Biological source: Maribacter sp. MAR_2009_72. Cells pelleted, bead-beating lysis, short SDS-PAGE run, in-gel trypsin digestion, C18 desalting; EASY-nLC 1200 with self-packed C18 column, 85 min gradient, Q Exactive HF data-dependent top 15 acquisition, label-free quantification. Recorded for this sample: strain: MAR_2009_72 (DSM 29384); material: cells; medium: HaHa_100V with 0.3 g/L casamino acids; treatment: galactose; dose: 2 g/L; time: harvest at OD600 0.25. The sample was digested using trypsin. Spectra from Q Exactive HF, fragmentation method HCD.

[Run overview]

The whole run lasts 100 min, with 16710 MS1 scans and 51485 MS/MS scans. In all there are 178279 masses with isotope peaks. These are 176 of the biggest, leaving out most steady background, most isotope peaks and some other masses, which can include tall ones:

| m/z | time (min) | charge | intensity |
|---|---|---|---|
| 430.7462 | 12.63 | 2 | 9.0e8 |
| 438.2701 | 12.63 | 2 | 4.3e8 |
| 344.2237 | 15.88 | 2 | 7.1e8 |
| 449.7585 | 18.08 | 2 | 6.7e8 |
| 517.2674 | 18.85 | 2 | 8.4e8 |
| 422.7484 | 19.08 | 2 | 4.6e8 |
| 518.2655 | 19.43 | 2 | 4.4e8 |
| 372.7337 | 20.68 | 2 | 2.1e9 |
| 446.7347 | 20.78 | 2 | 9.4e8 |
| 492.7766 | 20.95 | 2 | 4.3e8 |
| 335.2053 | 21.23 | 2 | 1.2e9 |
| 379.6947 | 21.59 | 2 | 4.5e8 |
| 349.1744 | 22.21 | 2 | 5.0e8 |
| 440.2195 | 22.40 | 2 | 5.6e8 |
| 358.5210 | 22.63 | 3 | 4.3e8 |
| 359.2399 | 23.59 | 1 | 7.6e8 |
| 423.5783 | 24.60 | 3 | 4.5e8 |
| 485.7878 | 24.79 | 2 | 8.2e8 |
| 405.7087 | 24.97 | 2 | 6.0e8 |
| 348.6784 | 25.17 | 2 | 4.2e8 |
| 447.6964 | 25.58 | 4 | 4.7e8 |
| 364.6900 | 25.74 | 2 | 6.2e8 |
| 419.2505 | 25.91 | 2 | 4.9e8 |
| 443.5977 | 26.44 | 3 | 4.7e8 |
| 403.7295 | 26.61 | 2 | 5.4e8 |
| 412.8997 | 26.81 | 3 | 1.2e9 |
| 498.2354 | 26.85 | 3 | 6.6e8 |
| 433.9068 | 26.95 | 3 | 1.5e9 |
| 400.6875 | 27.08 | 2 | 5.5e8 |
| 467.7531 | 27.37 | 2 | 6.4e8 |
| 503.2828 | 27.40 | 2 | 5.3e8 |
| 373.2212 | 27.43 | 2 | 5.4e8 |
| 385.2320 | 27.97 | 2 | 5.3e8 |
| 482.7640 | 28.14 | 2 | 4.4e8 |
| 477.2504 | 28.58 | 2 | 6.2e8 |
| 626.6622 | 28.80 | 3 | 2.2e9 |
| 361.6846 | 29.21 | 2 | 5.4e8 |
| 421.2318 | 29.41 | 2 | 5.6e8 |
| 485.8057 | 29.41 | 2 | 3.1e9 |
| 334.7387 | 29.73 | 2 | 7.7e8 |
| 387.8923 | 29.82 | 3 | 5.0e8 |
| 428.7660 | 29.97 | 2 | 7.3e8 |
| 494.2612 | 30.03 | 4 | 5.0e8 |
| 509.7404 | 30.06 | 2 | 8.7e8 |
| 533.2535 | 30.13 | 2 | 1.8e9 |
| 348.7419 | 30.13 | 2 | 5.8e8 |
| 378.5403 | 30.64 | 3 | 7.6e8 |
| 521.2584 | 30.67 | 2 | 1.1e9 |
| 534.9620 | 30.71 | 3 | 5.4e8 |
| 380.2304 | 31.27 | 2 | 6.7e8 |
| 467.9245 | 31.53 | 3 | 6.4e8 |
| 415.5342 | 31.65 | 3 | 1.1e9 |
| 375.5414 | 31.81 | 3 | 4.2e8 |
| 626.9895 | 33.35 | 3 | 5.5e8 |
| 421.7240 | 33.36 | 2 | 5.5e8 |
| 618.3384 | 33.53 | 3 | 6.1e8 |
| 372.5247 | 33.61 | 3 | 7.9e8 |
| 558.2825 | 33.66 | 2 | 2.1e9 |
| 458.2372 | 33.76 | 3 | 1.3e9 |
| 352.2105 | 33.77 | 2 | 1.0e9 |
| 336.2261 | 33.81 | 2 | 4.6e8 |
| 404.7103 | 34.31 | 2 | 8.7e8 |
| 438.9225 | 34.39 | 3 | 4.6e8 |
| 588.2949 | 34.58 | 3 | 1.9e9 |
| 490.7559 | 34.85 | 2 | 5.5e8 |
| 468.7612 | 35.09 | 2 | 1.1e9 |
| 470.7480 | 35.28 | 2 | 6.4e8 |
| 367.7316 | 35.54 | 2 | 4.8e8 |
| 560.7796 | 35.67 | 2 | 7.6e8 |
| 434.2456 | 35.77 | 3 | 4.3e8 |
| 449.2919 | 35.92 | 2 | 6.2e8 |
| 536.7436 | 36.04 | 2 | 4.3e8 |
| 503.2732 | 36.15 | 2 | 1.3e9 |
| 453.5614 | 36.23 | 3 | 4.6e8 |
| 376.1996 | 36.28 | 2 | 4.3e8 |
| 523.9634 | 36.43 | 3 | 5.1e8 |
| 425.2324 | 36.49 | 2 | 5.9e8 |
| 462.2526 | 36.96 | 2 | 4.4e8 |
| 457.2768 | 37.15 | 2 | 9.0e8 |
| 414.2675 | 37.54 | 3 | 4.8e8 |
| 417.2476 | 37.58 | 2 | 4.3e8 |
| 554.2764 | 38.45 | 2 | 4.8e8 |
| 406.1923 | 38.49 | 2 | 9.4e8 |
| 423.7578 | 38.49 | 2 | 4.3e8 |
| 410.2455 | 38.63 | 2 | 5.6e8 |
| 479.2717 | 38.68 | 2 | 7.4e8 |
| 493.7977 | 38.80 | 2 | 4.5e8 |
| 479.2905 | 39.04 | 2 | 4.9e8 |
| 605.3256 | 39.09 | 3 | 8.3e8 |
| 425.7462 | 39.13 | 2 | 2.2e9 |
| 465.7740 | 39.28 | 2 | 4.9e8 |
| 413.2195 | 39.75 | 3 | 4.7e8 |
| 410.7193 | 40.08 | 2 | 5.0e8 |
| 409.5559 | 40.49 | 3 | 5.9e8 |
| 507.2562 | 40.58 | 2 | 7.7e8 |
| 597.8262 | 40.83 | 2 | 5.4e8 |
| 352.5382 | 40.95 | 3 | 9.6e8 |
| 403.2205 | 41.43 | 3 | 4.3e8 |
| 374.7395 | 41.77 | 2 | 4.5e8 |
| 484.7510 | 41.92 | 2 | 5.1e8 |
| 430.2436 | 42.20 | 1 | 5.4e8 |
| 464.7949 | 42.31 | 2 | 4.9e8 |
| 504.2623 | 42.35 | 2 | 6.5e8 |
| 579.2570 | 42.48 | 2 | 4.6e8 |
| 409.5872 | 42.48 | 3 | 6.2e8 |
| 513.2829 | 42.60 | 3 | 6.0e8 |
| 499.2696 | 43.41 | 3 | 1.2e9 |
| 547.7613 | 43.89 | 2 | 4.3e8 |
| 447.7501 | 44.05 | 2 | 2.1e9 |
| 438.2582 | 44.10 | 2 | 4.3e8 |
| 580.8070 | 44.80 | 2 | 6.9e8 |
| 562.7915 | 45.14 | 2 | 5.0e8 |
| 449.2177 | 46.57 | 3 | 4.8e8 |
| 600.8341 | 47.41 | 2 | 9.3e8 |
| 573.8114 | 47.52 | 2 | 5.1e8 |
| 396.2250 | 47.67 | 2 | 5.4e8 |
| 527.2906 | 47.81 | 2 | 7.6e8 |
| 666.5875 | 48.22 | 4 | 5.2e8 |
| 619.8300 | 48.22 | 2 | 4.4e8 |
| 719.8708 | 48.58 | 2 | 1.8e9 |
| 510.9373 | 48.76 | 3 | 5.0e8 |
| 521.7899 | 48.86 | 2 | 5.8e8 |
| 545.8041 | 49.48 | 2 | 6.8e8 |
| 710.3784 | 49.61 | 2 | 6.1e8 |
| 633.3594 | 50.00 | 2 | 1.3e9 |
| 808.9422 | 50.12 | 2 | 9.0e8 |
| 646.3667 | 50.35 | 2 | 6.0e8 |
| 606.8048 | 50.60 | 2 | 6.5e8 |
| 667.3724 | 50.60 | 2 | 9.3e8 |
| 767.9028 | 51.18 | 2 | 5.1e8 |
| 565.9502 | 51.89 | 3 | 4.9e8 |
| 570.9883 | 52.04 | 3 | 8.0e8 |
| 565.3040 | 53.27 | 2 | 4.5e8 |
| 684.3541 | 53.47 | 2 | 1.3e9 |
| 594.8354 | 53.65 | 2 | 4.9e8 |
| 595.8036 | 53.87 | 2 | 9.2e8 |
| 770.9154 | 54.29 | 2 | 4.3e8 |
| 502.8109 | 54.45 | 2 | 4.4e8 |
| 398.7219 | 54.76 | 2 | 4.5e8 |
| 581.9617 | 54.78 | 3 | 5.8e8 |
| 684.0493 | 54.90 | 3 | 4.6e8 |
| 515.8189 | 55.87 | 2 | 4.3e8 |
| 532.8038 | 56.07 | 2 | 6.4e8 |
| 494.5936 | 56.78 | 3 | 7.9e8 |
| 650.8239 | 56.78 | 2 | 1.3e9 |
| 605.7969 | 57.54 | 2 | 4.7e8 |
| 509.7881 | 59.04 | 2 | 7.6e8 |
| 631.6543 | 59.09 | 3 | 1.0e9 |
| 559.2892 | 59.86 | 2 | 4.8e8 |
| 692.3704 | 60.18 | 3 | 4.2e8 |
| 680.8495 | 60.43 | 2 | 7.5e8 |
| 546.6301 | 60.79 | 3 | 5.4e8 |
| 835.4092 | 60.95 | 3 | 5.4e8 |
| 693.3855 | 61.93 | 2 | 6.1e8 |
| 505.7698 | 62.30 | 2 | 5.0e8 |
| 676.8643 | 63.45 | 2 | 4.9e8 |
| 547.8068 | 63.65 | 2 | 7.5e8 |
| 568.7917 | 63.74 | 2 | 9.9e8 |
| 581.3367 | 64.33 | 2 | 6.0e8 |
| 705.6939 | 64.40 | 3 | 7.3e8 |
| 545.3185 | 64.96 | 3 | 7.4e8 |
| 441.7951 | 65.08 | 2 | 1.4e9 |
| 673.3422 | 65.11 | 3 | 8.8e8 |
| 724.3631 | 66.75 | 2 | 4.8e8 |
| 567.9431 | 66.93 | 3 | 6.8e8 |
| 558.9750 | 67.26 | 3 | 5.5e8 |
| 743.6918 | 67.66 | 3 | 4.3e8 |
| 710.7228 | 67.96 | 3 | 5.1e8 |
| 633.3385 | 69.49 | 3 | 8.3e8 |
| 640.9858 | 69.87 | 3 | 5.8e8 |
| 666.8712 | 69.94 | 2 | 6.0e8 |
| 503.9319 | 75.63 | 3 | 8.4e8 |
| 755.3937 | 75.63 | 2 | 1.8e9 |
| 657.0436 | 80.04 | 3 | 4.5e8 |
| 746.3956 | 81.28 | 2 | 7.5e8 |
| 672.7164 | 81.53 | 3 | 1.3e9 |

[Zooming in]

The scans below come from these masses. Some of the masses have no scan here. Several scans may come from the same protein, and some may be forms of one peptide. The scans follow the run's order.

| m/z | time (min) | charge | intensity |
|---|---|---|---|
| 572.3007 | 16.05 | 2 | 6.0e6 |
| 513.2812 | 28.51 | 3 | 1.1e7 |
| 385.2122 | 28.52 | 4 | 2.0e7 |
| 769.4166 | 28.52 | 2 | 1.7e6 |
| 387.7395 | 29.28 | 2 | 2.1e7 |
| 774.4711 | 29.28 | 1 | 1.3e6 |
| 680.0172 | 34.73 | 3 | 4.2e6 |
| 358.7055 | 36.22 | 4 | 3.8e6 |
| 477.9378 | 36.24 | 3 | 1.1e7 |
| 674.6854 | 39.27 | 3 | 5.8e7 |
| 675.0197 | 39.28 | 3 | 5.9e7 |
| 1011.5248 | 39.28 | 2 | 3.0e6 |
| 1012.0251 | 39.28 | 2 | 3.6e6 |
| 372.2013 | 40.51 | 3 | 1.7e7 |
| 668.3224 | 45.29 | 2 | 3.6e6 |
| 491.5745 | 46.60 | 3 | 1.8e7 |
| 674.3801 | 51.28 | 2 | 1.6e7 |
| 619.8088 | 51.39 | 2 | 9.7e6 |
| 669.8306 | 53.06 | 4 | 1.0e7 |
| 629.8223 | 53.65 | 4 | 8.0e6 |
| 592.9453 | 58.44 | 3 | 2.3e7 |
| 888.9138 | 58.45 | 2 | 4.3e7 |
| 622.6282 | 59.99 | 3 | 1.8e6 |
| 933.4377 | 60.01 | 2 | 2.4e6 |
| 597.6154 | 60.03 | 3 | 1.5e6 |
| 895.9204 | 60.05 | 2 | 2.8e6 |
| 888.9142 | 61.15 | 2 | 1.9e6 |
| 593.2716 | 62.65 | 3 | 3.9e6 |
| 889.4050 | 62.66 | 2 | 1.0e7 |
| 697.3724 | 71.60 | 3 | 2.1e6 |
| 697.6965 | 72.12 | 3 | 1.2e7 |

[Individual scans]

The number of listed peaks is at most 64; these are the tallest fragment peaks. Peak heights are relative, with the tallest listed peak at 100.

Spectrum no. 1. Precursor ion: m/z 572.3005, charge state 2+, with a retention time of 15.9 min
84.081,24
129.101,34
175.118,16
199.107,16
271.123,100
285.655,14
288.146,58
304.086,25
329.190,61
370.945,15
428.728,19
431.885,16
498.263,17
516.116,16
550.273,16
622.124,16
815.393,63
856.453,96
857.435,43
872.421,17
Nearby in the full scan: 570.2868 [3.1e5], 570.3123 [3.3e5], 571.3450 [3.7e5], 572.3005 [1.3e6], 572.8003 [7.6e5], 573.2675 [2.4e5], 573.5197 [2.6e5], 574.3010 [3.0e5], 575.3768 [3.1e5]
Assignment: MRPTTVEGPR
Probability correct: 0.75
Close rivals: other (prob. 0.25)
Fragment matches:
y(1) 175.118
int(PT) 199.107
b(2)-17 271.123
b(2) 288.146
y(3) 329.190
y(8)^2 428.728
y(9)-17^2 498.263
b(7) 815.393
y(8) 856.453
b(8) 872.421

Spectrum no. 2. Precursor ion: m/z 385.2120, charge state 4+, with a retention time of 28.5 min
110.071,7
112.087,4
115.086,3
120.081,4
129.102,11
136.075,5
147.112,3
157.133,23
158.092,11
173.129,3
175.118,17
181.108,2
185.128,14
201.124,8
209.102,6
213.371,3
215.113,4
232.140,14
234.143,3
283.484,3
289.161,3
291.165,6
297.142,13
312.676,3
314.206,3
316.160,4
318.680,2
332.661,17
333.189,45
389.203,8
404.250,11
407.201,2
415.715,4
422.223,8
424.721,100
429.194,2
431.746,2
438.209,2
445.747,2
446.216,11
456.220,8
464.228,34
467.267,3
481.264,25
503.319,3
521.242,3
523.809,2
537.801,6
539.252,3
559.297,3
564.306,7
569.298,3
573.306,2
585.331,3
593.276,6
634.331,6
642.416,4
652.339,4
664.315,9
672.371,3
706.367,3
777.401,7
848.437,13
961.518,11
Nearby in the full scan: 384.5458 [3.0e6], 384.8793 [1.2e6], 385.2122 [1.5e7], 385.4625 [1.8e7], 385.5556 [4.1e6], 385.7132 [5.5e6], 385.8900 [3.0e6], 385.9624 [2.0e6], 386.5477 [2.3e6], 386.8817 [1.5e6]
Assignment: ALAHSRPDIIMTGR
Probability correct: 0.99
Fragment matches:
immonium H 110.071
immonium R-17 112.087
a(2) 157.133
y(1)-17 158.092
y(1) 175.118
int(AH-28) 181.108
b(2) 185.128
int(AH) 209.102
y(2)-17 215.113
y(2) 232.140
b(8)^3 283.484
y(5)^2 289.161
y(3)-17 316.160
b(6)^2 318.680
y(3) 333.189
b(8)-18^2 415.715
b(8)^2 424.721
y(4)-18 446.216
int(SRPD) 456.220
y(4) 464.228
b(9)^2 481.264
b(10)^2 537.801
y(5)-18 559.297
y(10)-18^2 564.306
y(10)^2 573.306
b(8) 848.437
b(9) 961.518
Another precursor seems to contribute: SNHVTLVLGSK (3+, m/z 385.56): y(1) 147.112, y(2) 234.143, y(3) 291.165, y(4) 404.250, b(4) 438.209, y(5) 503.319, b(5) 539.252, b(6) 652.339

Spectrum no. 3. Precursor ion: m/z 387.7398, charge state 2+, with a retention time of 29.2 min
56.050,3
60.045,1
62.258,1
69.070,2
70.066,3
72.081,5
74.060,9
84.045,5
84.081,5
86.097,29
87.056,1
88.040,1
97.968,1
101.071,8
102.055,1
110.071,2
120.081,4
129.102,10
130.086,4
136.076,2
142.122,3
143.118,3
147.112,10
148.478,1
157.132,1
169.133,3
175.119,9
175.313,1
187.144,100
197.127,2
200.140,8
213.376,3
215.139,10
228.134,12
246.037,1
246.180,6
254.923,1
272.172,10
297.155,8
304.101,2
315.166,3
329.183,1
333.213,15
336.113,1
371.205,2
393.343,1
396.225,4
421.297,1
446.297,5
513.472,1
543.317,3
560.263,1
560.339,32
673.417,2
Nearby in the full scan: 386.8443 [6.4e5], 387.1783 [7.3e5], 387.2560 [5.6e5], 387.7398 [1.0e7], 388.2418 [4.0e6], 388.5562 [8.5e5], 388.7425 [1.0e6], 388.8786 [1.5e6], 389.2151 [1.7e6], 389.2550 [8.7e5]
Assignment: TINISVK
Probability correct: 0.99
Fragment matches:
immonium S 60.045
immonium V 72.081
a(1) 74.060
immonium K-17 84.081
immonium L/I 86.097
immonium N 87.056
y(1)-18 129.102
y(1)-17 130.086
y(1) 147.112
a(2) 187.144
b(2)-18 197.127
int(IN-28) 200.140
b(2) 215.139
int(IN) 228.134
y(2) 246.180
int(NIS-18) 297.155
int(NIS) 315.166
b(3) 329.183
y(3) 333.213
y(4) 446.297
y(5)-17 543.317
y(5) 560.339
y(6) 673.417

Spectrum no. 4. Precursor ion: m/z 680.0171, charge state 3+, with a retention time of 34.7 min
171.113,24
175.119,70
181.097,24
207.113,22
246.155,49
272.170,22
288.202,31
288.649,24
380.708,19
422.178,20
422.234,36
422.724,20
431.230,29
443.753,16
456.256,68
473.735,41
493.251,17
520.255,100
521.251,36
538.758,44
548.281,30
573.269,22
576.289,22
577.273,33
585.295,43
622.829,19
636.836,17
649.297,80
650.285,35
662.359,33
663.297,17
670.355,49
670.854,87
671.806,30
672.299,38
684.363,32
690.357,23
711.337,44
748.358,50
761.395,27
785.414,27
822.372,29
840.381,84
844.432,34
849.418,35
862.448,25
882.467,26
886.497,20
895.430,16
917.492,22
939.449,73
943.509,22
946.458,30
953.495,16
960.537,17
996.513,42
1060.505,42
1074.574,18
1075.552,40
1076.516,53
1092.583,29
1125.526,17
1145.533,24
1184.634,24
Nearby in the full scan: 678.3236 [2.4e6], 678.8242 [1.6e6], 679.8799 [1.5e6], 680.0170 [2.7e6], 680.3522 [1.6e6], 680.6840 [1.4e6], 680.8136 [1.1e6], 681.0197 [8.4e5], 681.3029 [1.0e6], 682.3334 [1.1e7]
Assignment: QGATVHIATVGGPTVEPTM[Oxidation]R
Probability correct: 0.90
Fragment matches:
y(1) 175.119
b(6)-18^2 288.649
b(8)-18^2 380.708
b(9)-18^2 431.230
y(4)-64 456.256
y(8)^2 473.735
y(4) 520.255
b(6)-18 576.289
b(6)-17 577.273
y(5)-64 585.295
b(14)-18^2 636.836
y(5) 649.297
y(6)-64 684.363
b(7)-17 690.357
y(6) 748.358
b(8)-17 761.395
y(7)-64 785.414
y(7) 849.418
b(9)-17 862.448
y(17)-18^2 882.467
y(8) 946.458
b(10)-18 960.537
y(10)-64 996.513
y(10) 1060.505
b(12)-18 1074.574
b(12)-17 1075.552
b(12) 1092.583

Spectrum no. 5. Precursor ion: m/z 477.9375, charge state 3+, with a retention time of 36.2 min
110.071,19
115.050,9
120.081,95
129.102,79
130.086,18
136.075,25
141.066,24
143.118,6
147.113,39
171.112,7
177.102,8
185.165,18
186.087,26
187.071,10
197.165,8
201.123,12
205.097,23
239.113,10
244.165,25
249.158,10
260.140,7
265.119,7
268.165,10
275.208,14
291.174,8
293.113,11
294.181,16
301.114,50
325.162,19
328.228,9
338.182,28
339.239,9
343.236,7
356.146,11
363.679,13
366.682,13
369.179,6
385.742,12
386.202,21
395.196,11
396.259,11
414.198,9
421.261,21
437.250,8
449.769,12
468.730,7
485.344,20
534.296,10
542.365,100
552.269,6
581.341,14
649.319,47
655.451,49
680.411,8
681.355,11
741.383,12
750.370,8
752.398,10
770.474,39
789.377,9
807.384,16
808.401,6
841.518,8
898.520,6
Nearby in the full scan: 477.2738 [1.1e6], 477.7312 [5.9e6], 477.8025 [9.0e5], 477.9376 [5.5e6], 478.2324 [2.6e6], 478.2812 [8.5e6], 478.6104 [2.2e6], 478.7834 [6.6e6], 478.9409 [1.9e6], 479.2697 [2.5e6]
Assignment: KIYEFAVTHVPK
Probability correct: 0.99
Fragment matches:
immonium H 110.071
immonium F 120.081
y(1)-18 129.102
y(1)-17 130.086
immonium Y 136.075
y(1) 147.113
y(2) 244.165
y(5)^2 291.174
int(VTH) 338.182
y(3) 343.236
int(VTHV) 437.250
y(8)^2 449.769
b(4) 534.296
y(5) 581.341
y(6) 680.411
b(5) 681.355
b(6) 752.398
y(8) 898.520

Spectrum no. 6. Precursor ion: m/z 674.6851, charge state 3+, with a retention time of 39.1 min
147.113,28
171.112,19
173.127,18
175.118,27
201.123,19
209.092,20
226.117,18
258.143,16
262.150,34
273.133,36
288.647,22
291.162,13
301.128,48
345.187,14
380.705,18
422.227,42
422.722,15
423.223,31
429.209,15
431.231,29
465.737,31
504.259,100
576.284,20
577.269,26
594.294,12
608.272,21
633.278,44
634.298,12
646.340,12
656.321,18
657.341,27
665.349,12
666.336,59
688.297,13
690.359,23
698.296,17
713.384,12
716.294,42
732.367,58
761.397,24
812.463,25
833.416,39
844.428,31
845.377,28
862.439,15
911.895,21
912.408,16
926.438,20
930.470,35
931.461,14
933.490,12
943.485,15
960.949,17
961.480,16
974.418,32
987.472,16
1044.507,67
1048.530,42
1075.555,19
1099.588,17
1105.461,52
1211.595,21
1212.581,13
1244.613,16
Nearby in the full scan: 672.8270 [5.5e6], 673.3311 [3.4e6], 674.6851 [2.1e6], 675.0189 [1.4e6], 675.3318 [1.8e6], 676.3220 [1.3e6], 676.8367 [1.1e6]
Relative to scan 4, this peptide measures about 16.00 Da lighter. Shared peaks include that scan's y(1). Moved by the same mass, divided by the ion's charge: that scan's y(4) to 504.259, y(6) to 732.367, y(7) to 833.416, y(8) to 930.470, y(8)^2 to 465.737.
Assignment: QGATVHIATVGGPTVEPTMR
Probability correct: 0.90
Fragment matches:
y(1) 175.118
int(TVG) 258.143
b(6)-18^2 288.647
b(7)-18^2 345.187
b(8)-18^2 380.705
b(9)-18^2 431.231
y(8)^2 465.737
y(4) 504.259
b(6)-18 576.284
b(6)-17 577.269
b(6) 594.294
b(7)-17 690.359
y(6) 732.367
b(8)-17 761.397
y(7) 833.416
b(9)-17 862.439
y(8) 930.470
y(10) 1044.507
b(12)-17 1075.555
y(12) 1244.613

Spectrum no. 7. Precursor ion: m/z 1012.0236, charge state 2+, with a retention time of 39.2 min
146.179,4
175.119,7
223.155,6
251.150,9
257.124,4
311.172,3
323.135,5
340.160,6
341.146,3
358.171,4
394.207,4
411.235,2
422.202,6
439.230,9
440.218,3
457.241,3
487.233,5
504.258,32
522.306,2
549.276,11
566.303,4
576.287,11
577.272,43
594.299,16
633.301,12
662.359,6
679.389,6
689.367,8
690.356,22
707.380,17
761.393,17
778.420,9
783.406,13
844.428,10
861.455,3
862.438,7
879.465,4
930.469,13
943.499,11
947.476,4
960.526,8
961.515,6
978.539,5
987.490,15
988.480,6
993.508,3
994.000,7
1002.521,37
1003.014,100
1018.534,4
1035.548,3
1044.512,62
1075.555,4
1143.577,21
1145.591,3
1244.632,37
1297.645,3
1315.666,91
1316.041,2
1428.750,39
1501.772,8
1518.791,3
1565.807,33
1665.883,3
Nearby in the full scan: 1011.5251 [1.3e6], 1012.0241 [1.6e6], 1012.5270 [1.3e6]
Assignment: QGATVHIATVGGPTVEPTMR with an M+1 precursor
Probability correct: 0.99
Fragment matches:
y(1) 175.119
int(HI-28) 223.155
int(HI) 251.150
b(3) 257.124
int(VGGP) 311.172
b(4)-18 340.160
b(4)-17 341.146
b(4) 358.171
b(5)-18 439.230
b(5)-17 440.218
b(5) 457.241
y(4)-17 487.233
y(4) 504.258
a(6) 566.303
b(6)-18 576.287
b(6)-17 577.272
b(6) 594.299
y(5) 633.301
a(7) 679.389
b(7)-18 689.367
b(7)-17 690.356
b(7) 707.380
b(8)-17 761.393
b(8) 778.420
y(15)^2 783.406
b(9)-18 861.455
b(9)-17 862.438
b(9) 879.465
y(8) 930.469
b(10)-18 960.526
b(10)-17 961.515
b(10) 978.539
y(9) 987.490
precursor-18^2 1002.521
precursor-17^2 1003.014
b(11)-17 1018.534
b(11) 1035.548
y(10) 1044.512
b(12)-17 1075.555
y(11) 1143.577
y(12) 1244.632
y(13)-18 1297.645
y(13) 1315.666
y(14) 1428.750
b(16)-17 1501.772
b(16) 1518.791
y(15) 1565.807

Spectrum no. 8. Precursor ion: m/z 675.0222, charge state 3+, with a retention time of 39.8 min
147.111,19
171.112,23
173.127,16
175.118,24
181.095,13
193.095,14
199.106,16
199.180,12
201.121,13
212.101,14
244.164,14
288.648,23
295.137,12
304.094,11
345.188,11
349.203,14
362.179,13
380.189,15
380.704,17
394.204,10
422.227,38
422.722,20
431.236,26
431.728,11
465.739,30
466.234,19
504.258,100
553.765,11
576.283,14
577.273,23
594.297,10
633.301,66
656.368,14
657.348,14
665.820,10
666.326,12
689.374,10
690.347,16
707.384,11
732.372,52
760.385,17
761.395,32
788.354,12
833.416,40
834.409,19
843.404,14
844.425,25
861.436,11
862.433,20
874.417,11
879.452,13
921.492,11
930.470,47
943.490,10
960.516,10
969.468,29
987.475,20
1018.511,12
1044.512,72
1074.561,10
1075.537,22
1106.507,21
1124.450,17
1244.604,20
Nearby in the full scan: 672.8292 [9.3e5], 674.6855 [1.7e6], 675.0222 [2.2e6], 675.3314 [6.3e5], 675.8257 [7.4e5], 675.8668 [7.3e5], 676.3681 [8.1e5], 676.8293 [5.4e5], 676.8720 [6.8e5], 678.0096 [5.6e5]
Assignment: QGATVHIATVGGPTVEPTMR with an M+1 precursor
Probability correct: 0.99
Fragment matches:
int(PT-28) 171.112
int(TV-28) 173.127
y(1) 175.118
int(PT-18) 181.095
int(PT) 199.106
int(TV) 201.121
int(GGP) 212.101
b(6)-18^2 288.648
b(7)-18^2 345.188
b(8)-18^2 380.704
b(9)-18^2 431.236
b(9)-17^2 431.728
y(8)^2 465.739
y(4) 504.258
b(6)-18 576.283
b(6)-17 577.273
b(6) 594.297
y(5) 633.301
b(7)-18 689.374
b(7) 707.384
y(6) 732.372
b(8)-17 761.395
y(7) 833.416
b(9)-17 862.433
y(8) 930.470
b(10)-18 960.516
y(10) 1044.512
b(12)-18 1074.561

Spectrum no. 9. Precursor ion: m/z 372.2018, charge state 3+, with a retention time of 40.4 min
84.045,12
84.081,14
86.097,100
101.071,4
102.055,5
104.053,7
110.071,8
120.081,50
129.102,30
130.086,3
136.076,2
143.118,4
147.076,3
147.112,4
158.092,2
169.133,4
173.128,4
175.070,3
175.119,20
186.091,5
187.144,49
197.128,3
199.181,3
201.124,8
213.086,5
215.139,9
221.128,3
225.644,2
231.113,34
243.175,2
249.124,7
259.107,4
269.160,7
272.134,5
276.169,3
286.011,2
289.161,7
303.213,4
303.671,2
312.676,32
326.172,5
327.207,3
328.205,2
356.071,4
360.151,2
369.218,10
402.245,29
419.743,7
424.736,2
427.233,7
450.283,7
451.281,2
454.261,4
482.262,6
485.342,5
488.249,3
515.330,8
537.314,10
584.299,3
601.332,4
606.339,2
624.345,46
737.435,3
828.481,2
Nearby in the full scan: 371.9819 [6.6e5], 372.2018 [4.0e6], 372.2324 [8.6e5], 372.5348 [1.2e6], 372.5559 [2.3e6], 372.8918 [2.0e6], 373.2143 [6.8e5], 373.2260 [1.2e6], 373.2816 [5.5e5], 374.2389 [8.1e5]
Assignment: EFTISSFKR
Probability correct: 0.99
Fragment matches:
immonium E-18 84.045
immonium K-17 84.081
immonium L/I 86.097
a(1) 102.055
immonium F 120.081
int(SS-28) 147.076
y(1)-17 158.092
int(IS-28) 173.128
int(SS) 175.070
y(1) 175.119
int(TI-28) 187.144
int(TI-18) 197.128
int(IS) 201.124
int(TI) 215.139
y(3)^2 225.644
a(2) 249.124
b(2)-18 259.107
y(4)^2 269.160
y(2) 303.213
y(5)-18^2 303.671
y(5)^2 312.676
b(3)-18 360.151
y(6)^2 369.218
y(7)^2 419.743
y(3) 450.283
y(4) 537.314
y(5)-18 606.339
y(5) 624.345
y(6) 737.435
Another precursor seems to contribute: FKPDIIINR (3+, m/z 372.56): b(2) 276.169, y(2) 289.161, y(3) 402.245, b(4) 488.249, y(4) 515.330, b(5) 601.332

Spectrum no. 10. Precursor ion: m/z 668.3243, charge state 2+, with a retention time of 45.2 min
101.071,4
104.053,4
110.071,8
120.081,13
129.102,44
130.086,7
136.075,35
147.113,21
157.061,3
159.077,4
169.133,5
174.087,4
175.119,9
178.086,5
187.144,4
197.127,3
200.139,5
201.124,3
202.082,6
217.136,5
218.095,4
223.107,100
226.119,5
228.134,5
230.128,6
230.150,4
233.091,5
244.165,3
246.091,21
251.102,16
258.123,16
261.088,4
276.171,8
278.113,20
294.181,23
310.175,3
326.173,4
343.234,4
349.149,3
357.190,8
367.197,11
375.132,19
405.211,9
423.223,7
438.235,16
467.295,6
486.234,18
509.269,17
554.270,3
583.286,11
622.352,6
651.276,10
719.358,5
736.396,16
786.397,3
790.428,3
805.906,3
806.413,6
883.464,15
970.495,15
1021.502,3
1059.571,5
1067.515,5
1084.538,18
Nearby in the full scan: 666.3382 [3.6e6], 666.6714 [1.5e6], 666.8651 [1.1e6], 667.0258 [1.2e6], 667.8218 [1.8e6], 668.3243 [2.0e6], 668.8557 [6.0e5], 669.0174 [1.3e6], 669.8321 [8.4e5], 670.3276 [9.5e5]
Assignment: SYNSFNLAAGYK with an M+1 precursor
Probability correct: 0.99
Fragment matches:
immonium F 120.081
y(1)-18 129.102
y(1)-17 130.086
immonium Y 136.075
y(1) 147.113
int(NS-28) 174.087
int(NL-28) 200.139
int(NS) 202.082
a(2) 223.107
int(NL) 228.134
b(2)-18 233.091
b(2) 251.102
int(YN) 278.113
y(2) 310.175
int(NSF) 349.149
y(3) 367.197
y(4) 438.235
y(5) 509.269
y(6) 622.352
y(7) 736.396
y(8) 883.464
y(9) 970.495
y(10)-17 1067.515
y(10) 1084.538

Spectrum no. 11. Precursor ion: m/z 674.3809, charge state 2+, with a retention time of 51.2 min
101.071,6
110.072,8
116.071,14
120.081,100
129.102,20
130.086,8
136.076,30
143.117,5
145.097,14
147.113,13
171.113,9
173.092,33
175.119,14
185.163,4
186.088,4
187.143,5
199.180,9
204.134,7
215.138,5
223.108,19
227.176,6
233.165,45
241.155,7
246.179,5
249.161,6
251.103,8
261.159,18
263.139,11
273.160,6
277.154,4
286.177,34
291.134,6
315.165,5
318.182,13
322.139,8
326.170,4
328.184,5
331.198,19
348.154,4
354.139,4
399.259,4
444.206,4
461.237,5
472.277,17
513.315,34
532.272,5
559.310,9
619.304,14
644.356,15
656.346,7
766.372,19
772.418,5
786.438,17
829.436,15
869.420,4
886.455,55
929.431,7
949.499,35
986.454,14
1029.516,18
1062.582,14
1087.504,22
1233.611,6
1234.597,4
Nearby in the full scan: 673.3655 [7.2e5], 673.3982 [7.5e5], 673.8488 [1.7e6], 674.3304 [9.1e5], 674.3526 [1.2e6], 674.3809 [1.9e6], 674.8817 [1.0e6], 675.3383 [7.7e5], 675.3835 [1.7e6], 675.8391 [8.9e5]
Assignment: TALLYLNSPEVK
Probability correct: 0.99
Fragment matches:
y(1)-18 129.102
y(1)-17 130.086
immonium Y 136.076
a(2) 145.097
y(1) 147.113
b(2) 173.092
y(2) 246.179
b(3) 286.177
int(LNS) 315.165
int(PEV) 326.170
b(4) 399.259
y(4) 472.277
y(5) 559.310
b(7)-17 772.418
y(7) 786.438
y(8) 949.499
y(9) 1062.582
Another precursor seems to contribute: FLTGYFSAQEGK (2+, m/z 674.33): y(2) 204.134, b(2) 261.159, y(4) 461.237, y(5) 532.272, y(6) 619.304, y(7) 766.372, y(8) 929.431, y(9) 986.454, y(10) 1087.504

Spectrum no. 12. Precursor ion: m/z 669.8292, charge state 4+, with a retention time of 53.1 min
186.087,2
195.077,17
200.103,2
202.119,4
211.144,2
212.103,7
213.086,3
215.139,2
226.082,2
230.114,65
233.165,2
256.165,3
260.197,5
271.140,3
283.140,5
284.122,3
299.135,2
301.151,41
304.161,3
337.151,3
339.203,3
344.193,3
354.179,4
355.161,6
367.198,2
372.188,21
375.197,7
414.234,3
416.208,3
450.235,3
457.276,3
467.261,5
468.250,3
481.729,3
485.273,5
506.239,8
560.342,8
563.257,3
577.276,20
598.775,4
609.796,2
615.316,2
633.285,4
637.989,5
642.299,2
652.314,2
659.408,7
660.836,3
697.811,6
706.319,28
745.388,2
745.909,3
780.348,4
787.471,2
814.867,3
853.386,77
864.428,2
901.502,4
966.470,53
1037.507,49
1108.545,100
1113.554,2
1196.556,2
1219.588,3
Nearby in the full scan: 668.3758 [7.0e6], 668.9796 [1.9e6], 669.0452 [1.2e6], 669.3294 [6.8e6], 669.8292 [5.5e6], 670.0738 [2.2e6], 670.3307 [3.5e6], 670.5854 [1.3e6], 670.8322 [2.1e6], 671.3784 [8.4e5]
Assignment: IADHGLSHMYASEFSENQVNSVLK
Probability correct: 0.90
Fragment matches:
y(4)-17^2 215.139
y(2) 260.197
b(6)^2 304.161
b(8)^2 416.208
b(9)^2 481.729
y(5) 560.342
b(10)^2 563.257
b(11)^2 598.775
b(12)-18^2 633.285
b(12)^2 642.299
y(6) 659.408
b(13)-18^2 697.811
b(19)^3 706.319
b(14)^2 780.348
y(7) 787.471
b(15)-18^2 814.867
y(8) 901.502
b(11) 1196.556
Another precursor seems to contribute: TQAALFEAMAER (2+, m/z 669.33): b(2) 230.114, b(3) 301.151, b(4) 372.188, y(3) 375.197, b(5) 485.273, y(4) 506.239, y(5) 577.276, y(7) 853.386, y(8) 966.470, y(9) 1037.507, y(10) 1108.545

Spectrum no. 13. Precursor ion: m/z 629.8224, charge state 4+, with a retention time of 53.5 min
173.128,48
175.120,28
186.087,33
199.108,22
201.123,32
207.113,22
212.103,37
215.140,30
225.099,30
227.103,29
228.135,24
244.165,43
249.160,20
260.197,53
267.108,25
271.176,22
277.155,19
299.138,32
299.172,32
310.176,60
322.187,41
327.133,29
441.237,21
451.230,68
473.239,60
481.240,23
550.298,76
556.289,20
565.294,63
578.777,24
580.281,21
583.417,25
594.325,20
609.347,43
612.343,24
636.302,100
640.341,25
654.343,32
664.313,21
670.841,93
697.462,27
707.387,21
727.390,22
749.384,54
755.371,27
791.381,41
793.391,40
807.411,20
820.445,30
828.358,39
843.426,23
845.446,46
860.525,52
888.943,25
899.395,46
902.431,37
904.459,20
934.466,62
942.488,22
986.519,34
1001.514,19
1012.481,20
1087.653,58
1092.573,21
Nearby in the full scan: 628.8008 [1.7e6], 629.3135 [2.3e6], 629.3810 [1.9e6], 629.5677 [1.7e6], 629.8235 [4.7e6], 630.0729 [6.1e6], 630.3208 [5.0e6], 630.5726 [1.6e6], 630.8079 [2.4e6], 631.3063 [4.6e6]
Assignment: AIHEVPPHFTPNIENAIYYYK
Probability correct: 0.99
Fragment matches:
int(NAI) 299.172
y(2) 310.176
b(3) 322.187
b(8)^2 441.237
b(4) 451.230
y(3) 473.239
b(5) 550.298
b(10)-18^2 556.289
b(10)^2 565.294
y(9)-17^2 580.281
y(4) 636.302
b(12)^2 670.841
b(13)^2 727.390
y(5) 749.384
y(7) 934.466

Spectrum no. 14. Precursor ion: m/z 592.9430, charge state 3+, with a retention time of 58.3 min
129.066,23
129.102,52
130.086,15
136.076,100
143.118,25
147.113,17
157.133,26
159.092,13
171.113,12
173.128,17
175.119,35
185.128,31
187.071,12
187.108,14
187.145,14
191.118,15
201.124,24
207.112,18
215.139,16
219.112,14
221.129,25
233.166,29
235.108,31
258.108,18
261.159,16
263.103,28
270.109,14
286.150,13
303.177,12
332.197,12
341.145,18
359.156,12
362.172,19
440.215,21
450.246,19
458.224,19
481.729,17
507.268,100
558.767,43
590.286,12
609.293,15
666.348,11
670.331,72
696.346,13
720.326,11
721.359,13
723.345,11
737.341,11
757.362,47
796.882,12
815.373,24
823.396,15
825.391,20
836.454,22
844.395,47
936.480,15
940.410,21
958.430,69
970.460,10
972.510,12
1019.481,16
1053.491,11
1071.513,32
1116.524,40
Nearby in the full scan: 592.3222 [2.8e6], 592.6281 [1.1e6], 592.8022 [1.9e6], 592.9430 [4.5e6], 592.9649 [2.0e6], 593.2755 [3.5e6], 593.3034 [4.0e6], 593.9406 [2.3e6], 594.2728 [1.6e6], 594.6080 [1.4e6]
Assignment: AGETVFDVNSSYGFQR
Probability correct: 0.99
Fragment matches:
b(2) 129.066
immonium Y 136.076
int(TV-28) 173.128
y(1) 175.119
int(GE) 187.071
int(TV) 201.124
int(FD-28) 235.108
b(3) 258.108
int(FD) 263.103
y(2)-17 286.150
y(2) 303.177
b(4)-18 341.145
b(4) 359.156
int(VFD) 362.172
b(5)-18 440.215
y(3) 450.246
b(5) 458.224
y(4) 507.268
y(5) 670.331
b(7) 720.326
y(6) 757.362
y(7) 844.395
y(8) 958.430
Another precursor seems to contribute: IAFLDTPGHEAFTAMR (3+, m/z 592.96): b(2) 185.128, b(3) 332.197, y(6) 696.346, y(7) 825.391, y(10) 1116.524

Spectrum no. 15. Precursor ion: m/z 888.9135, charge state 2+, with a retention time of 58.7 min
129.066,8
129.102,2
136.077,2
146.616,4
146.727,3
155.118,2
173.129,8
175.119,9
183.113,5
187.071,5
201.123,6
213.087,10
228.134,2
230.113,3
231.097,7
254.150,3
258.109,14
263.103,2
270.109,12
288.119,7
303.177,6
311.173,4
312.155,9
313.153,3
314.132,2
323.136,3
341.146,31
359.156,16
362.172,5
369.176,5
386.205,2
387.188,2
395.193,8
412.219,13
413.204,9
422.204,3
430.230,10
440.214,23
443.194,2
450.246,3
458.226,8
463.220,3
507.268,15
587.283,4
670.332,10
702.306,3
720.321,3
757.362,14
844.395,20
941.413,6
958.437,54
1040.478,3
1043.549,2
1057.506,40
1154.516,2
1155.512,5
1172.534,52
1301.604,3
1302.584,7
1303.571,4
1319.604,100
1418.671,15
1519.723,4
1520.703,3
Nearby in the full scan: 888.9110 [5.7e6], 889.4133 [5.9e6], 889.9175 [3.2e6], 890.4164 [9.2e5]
Same neutral mass as scan 14, at another charge and at about the same time. Recurring here: scan 14's y(1), y(2), y(3), y(4), y(5), y(6), y(7) and y(8).
Assignment: AGETVFDVNSSYGFQR
Probability correct: 0.99
Fragment matches:
b(2) 129.066
immonium Y 136.077
int(TV-28) 173.129
y(1) 175.119
int(TV-18) 183.113
int(GE) 187.071
int(TV) 201.123
int(ET-18) 213.087
a(3) 230.113
int(ET) 231.097
b(3) 258.109
int(FD) 263.103
int(GET-18) 270.109
int(GET) 288.119
y(2) 303.177
b(4)-18 341.146
b(4) 359.156
int(VFD) 362.172
int(GETV) 387.188
a(5) 430.230
b(5)-18 440.214
y(3) 450.246
b(5) 458.226
int(TVFD) 463.220
y(4) 507.268
b(6)-18 587.283
y(5) 670.332
b(7)-18 702.306
b(7) 720.321
y(6) 757.362
y(7) 844.395
y(8)-17 941.413
y(8) 958.437
y(9)-17 1040.478
y(9) 1057.506
y(10)-18 1154.516
y(10)-17 1155.512
y(10) 1172.534
y(11)-17 1302.584
y(11) 1319.604
y(12) 1418.671
y(13) 1519.723

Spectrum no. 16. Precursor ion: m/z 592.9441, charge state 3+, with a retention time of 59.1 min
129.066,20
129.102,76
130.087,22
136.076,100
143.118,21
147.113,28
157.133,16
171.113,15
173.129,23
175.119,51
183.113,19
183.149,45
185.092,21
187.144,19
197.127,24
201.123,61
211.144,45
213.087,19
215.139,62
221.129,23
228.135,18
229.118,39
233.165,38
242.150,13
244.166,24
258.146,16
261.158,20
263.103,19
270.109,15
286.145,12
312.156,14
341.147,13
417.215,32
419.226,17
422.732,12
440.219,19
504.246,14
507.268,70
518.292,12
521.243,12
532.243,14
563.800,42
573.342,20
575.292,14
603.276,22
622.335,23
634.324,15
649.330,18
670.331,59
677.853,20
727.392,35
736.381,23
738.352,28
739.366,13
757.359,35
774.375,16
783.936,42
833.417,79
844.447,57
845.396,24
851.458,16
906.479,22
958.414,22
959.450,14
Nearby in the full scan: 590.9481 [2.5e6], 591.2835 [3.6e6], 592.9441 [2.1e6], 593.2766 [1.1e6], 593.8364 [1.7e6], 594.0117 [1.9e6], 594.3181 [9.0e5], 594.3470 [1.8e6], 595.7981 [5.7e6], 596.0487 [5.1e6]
Same neutral mass as scan 15, at another charge and at about the same time. The peaks in common include that scan's b(2), y(1), y(4), y(5) and y(6).
Assignment: AGETVFDVNSSYGFQR
Probability correct: 0.90
Fragment matches:
b(2) 129.066
immonium Y 136.076
y(1) 175.119
b(4)-18 341.147
b(5)-18 440.219
y(4) 507.268
y(5) 670.331
y(6) 757.359

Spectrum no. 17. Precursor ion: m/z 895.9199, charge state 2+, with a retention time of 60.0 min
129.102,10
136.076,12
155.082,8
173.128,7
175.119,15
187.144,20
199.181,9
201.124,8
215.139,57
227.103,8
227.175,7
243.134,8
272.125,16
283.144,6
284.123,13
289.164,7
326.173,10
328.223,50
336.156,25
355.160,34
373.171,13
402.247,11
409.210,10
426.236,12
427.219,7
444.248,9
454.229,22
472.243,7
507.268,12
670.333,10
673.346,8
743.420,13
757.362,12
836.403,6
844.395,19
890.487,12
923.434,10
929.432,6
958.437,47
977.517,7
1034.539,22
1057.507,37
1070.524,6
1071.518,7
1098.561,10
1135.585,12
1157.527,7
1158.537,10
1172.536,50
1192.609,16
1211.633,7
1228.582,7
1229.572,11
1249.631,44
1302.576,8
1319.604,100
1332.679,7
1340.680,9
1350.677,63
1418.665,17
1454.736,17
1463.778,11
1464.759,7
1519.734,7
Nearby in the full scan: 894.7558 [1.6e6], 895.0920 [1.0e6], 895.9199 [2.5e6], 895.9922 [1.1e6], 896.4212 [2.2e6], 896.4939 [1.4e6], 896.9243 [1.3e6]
Relative to scan 15, this peptide measures about 14.01 Da heavier. The peaks in common include scan 15's y(6), y(7), y(8), y(9), y(10), y(11), y(12) and y(13). Shifted by that mass: that scan's b(3) to 272.125, b(4) to 373.171, b(5) to 472.243.
Assignment: AGE[Methyl]TVFDVNSSYGFQR
Probability correct: 0.85
Close rivals: other (prob. 0.15)
Fragment matches:
immonium Y 136.076
int(TV-28) 173.128
y(1) 175.119
int(TV) 201.124
b(3) 272.125
b(4)-18 355.160
b(4) 373.171
a(5) 444.248
b(5)-18 454.229
b(5) 472.243
y(4) 507.268
y(5) 670.333
y(6) 757.362
y(7) 844.395
b(9)-18 929.432
y(8) 958.437
y(9) 1057.507
y(10) 1172.536
y(11)-17 1302.576
y(11) 1319.604
y(12) 1418.665
y(13) 1519.734

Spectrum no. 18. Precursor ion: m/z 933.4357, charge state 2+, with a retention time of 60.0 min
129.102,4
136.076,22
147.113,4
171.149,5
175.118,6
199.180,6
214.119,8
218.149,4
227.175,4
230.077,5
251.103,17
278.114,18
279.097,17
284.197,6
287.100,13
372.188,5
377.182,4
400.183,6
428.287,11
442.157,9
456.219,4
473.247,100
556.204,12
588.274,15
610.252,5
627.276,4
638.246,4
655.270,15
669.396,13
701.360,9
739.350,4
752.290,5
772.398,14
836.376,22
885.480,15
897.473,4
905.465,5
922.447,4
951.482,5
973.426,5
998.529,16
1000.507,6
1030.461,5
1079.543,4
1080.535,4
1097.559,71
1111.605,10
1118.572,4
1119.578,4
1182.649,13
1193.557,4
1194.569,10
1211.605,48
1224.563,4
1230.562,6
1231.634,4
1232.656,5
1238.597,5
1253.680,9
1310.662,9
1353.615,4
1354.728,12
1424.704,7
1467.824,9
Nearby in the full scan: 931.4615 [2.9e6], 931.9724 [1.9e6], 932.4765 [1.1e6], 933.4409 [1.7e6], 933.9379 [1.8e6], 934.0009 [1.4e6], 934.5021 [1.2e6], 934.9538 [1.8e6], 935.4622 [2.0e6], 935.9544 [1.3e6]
Assignment: DYYNVNPDLAIDPSNR
Probability correct: 0.99
Fragment matches:
immonium Y 136.076
y(1) 175.118
int(NV) 214.119
a(2) 251.103
int(YN) 278.114
b(2) 279.097
int(YNV) 377.182
b(3) 442.157
y(4)-17 456.219
y(4) 473.247
b(4) 556.204
y(5) 588.274
a(5) 627.276
b(5)-17 638.246
b(5) 655.270
y(6) 701.360
b(6)-17 752.290
y(7) 772.398
y(8) 885.480
y(9) 1000.507
y(10)-18 1079.543
y(10)-17 1080.535
y(10) 1097.559
y(11)-17 1194.569
y(11) 1211.605
y(12) 1310.662
y(13) 1424.704

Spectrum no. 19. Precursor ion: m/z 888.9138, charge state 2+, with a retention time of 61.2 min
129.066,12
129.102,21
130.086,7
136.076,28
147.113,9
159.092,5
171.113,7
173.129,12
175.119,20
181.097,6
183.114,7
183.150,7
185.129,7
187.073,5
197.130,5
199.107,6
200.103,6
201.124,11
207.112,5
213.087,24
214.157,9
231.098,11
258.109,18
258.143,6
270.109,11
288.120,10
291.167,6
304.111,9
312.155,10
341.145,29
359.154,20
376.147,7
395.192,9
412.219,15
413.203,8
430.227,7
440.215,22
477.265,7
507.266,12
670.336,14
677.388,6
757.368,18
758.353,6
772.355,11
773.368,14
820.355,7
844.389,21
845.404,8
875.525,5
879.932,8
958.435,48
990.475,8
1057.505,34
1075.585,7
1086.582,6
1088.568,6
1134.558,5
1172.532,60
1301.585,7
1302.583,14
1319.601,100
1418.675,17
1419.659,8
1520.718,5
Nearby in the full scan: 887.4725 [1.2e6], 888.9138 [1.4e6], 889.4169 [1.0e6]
Same precursor as scan 15, but 2 min later. Shared peaks include scan 15's y(5), y(6), y(7), y(8), y(9), y(10), y(11) and y(12).
Assignment: AGETVFDVNSSYGFQR
Probability correct: 0.99
Fragment matches:
b(2) 129.066
immonium Y 136.076
int(TV-28) 173.129
y(1) 175.119
int(TV-18) 183.114
int(GE) 187.073
int(TV) 201.124
int(ET-18) 213.087
int(ET) 231.098
b(3) 258.109
int(GET-18) 270.109
int(GET) 288.120
b(4)-18 341.145
b(4) 359.154
b(5)-18 440.215
y(4) 507.266
y(5) 670.336
y(6) 757.368
y(7) 844.389
y(8) 958.435
y(9) 1057.505
y(10) 1172.532
y(11)-18 1301.585
y(11)-17 1302.583
y(11) 1319.601
y(12) 1418.675

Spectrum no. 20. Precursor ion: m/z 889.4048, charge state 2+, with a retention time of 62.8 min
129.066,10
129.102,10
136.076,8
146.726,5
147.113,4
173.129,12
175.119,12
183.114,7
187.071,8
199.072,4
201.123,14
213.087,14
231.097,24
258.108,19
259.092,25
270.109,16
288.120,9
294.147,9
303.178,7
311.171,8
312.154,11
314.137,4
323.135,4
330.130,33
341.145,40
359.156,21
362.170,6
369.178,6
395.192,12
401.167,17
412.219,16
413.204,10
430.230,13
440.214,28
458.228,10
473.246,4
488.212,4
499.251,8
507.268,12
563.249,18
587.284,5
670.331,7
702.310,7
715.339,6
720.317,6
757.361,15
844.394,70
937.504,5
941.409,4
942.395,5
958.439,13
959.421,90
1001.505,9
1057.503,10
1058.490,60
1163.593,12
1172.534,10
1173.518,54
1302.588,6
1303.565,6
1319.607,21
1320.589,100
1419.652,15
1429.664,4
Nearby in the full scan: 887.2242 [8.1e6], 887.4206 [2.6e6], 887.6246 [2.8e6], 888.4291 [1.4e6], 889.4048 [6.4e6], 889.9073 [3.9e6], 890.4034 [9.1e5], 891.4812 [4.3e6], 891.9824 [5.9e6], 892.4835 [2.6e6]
Compared with scan 19, the neutral mass is about 0.98 Da heavier. Recurring here: scan 19's b(2), b(3), b(4), y(1), y(4), y(5), y(6) and y(7). Moved by the same mass: that scan's y(8) to 959.421, y(9) to 1058.490, y(10) to 1173.518, y(11) to 1320.589, y(12) to 1419.652.
Assignment: AGETVFDVN[Deamidated]SSYGFQR
Probability correct: 0.99
Fragment matches:
b(2) 129.066
immonium Y 136.076
int(TV-28) 173.129
y(1) 175.119
int(TV-18) 183.114
int(GE) 187.071
int(TV) 201.123
int(ET-18) 213.087
int(ET) 231.097
b(3) 258.108
int(GET-18) 270.109
int(GET) 288.120
y(2) 303.178
int(DVN[Deamidated]) 330.130
b(4)-18 341.145
b(4) 359.156
int(VFD) 362.170
a(5) 430.230
b(5)-18 440.214
b(5) 458.228
y(4) 507.268
b(6)-18 587.284
y(5) 670.331
b(7)-18 702.310
b(7) 720.317
y(6) 757.361
y(7) 844.394
y(8)-18 941.409
y(8)-17 942.395
y(8) 959.421
y(9) 1058.490
y(10) 1173.518
y(11)-17 1303.565
y(11) 1320.589
y(12) 1419.652

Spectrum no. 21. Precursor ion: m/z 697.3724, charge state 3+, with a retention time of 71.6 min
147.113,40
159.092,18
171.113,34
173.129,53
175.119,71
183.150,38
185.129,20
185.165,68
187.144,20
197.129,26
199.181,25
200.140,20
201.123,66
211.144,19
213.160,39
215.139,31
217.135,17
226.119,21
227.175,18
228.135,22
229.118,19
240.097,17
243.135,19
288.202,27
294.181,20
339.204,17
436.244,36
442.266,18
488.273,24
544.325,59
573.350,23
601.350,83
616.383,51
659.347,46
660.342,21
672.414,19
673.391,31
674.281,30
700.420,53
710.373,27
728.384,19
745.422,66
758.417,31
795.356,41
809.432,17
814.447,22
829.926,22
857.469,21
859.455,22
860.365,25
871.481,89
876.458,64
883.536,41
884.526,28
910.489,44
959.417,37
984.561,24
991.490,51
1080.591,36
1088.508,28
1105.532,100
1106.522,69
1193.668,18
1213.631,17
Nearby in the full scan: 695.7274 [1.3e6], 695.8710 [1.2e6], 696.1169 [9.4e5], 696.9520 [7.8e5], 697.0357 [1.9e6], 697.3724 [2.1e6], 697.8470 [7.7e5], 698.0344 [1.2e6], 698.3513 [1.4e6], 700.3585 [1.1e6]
Assignment: RFPSIVNGLNDMENTILR with an M+1 precursor
Probability correct: 0.99
Fragment matches:
y(1) 175.119
y(2) 288.202
b(8)^2 436.244
int(NTIL) 442.266
a(5) 573.350
b(5) 601.350
y(5) 616.383
b(6) 700.420
y(6)-17 728.384
y(6) 745.422
b(7) 814.447
b(8) 871.481
y(7) 876.458
b(9) 984.561
y(8) 991.490
b(10)-18 1080.591
y(9)-17 1088.508
y(9) 1105.532
b(11) 1213.631

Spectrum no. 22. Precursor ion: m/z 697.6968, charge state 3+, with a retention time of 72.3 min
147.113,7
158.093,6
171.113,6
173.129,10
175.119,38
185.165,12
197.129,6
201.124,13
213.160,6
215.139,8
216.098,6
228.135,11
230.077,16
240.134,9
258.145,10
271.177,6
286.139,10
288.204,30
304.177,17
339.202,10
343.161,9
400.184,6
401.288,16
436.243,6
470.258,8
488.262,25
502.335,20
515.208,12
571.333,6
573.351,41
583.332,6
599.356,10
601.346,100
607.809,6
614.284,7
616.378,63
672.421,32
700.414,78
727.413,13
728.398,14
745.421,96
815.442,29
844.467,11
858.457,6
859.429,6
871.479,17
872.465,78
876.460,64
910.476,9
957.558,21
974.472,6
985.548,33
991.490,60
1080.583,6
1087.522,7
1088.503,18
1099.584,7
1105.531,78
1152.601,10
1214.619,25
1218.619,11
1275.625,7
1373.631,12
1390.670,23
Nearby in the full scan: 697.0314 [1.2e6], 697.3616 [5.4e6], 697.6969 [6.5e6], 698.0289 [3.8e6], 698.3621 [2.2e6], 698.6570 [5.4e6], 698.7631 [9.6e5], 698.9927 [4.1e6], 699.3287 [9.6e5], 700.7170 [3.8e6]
Assignment: RFPSIVN[Deamidated]GLNDMENTILR with an M+1 precursor
Probability correct: 0.90
Fragment matches:
y(1)-17 158.093
int(GL) 171.113
int(SI-28) 173.129
y(1) 175.119
int(IV-28) 185.165
int(TI-18) 197.129
int(SI) 201.124
int(IV) 213.160
int(TI) 215.139
int(NT) 216.098
int(LN) 228.135
int(ND) 230.077
y(2)-17 271.177
int(N[Deamidated]GL) 286.139
y(2) 288.204
b(2) 304.177
int(LND) 343.161
int(N[Deamidated]GLN) 400.184
y(3) 401.288
b(4) 488.262
y(4) 502.335
a(5) 573.351
b(5)-18 583.332
y(5)-17 599.356
b(5) 601.346
b(11)^2 607.809
y(5) 616.378
a(6) 672.421
b(6) 700.414
y(6)-18 727.413
y(6)-17 728.398
y(6) 745.421
b(7) 815.442
a(8) 844.467
y(7)-18 858.457
y(7)-17 859.429
b(8) 872.465
y(7) 876.460
a(9) 957.558
b(9) 985.548
y(8) 991.490
y(9)-18 1087.522
y(9)-17 1088.503
b(10) 1099.584
y(9) 1105.531
b(11) 1214.619
y(10) 1218.619
y(12)-17 1373.631
y(12) 1390.670

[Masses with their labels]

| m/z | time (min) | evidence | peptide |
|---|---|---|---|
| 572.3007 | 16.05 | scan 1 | MRPTTVEGPR (uncertain) |
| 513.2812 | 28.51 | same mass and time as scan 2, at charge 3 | ALAHSRPDIIMTGR |
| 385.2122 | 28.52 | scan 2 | ALAHSRPDIIMTGR |
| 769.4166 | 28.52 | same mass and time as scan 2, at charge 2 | ALAHSRPDIIMTGR |
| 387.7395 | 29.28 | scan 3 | TINISVK |
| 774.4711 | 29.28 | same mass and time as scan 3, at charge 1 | TINISVK |
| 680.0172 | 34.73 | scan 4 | QGATVHIATVGGPTVEPTM[Oxidation]R |
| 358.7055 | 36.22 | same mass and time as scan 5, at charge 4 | KIYEFAVTHVPK |
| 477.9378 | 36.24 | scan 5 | KIYEFAVTHVPK |
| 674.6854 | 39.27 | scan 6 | QGATVHIATVGGPTVEPTMR |
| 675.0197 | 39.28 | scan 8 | QGATVHIATVGGPTVEPTMR with an M+1 precursor |
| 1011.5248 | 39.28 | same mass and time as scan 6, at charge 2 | QGATVHIATVGGPTVEPTMR |
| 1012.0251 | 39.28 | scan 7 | QGATVHIATVGGPTVEPTMR with an M+1 precursor |
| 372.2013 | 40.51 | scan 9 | EFTISSFKR |
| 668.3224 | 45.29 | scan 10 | SYNSFNLAAGYK with an M+1 precursor |
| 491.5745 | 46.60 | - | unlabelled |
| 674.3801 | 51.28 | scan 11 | TALLYLNSPEVK |
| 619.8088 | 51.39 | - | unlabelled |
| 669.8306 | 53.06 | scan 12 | IADHGLSHMYASEFSENQVNSVLK |
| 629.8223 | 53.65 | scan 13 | AIHEVPPHFTPNIENAIYYYK |
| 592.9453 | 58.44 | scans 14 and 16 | AGETVFDVNSSYGFQR |
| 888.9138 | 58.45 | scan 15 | AGETVFDVNSSYGFQR |
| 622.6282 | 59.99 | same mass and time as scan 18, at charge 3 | DYYNVNPDLAIDPSNR |
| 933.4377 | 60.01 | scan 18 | DYYNVNPDLAIDPSNR |
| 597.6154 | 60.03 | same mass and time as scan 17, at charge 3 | AGE[Methyl]TVFDVNSSYGFQR |
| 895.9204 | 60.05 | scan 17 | AGE[Methyl]TVFDVNSSYGFQR |
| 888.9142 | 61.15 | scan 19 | AGETVFDVNSSYGFQR |
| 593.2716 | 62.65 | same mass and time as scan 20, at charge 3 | AGETVFDVN[Deamidated]SSYGFQR |
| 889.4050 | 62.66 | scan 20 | AGETVFDVN[Deamidated]SSYGFQR |
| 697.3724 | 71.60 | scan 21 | RFPSIVNGLNDMENTILR with an M+1 precursor |
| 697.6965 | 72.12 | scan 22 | RFPSIVN[Deamidated]GLNDMENTILR with an M+1 precursor |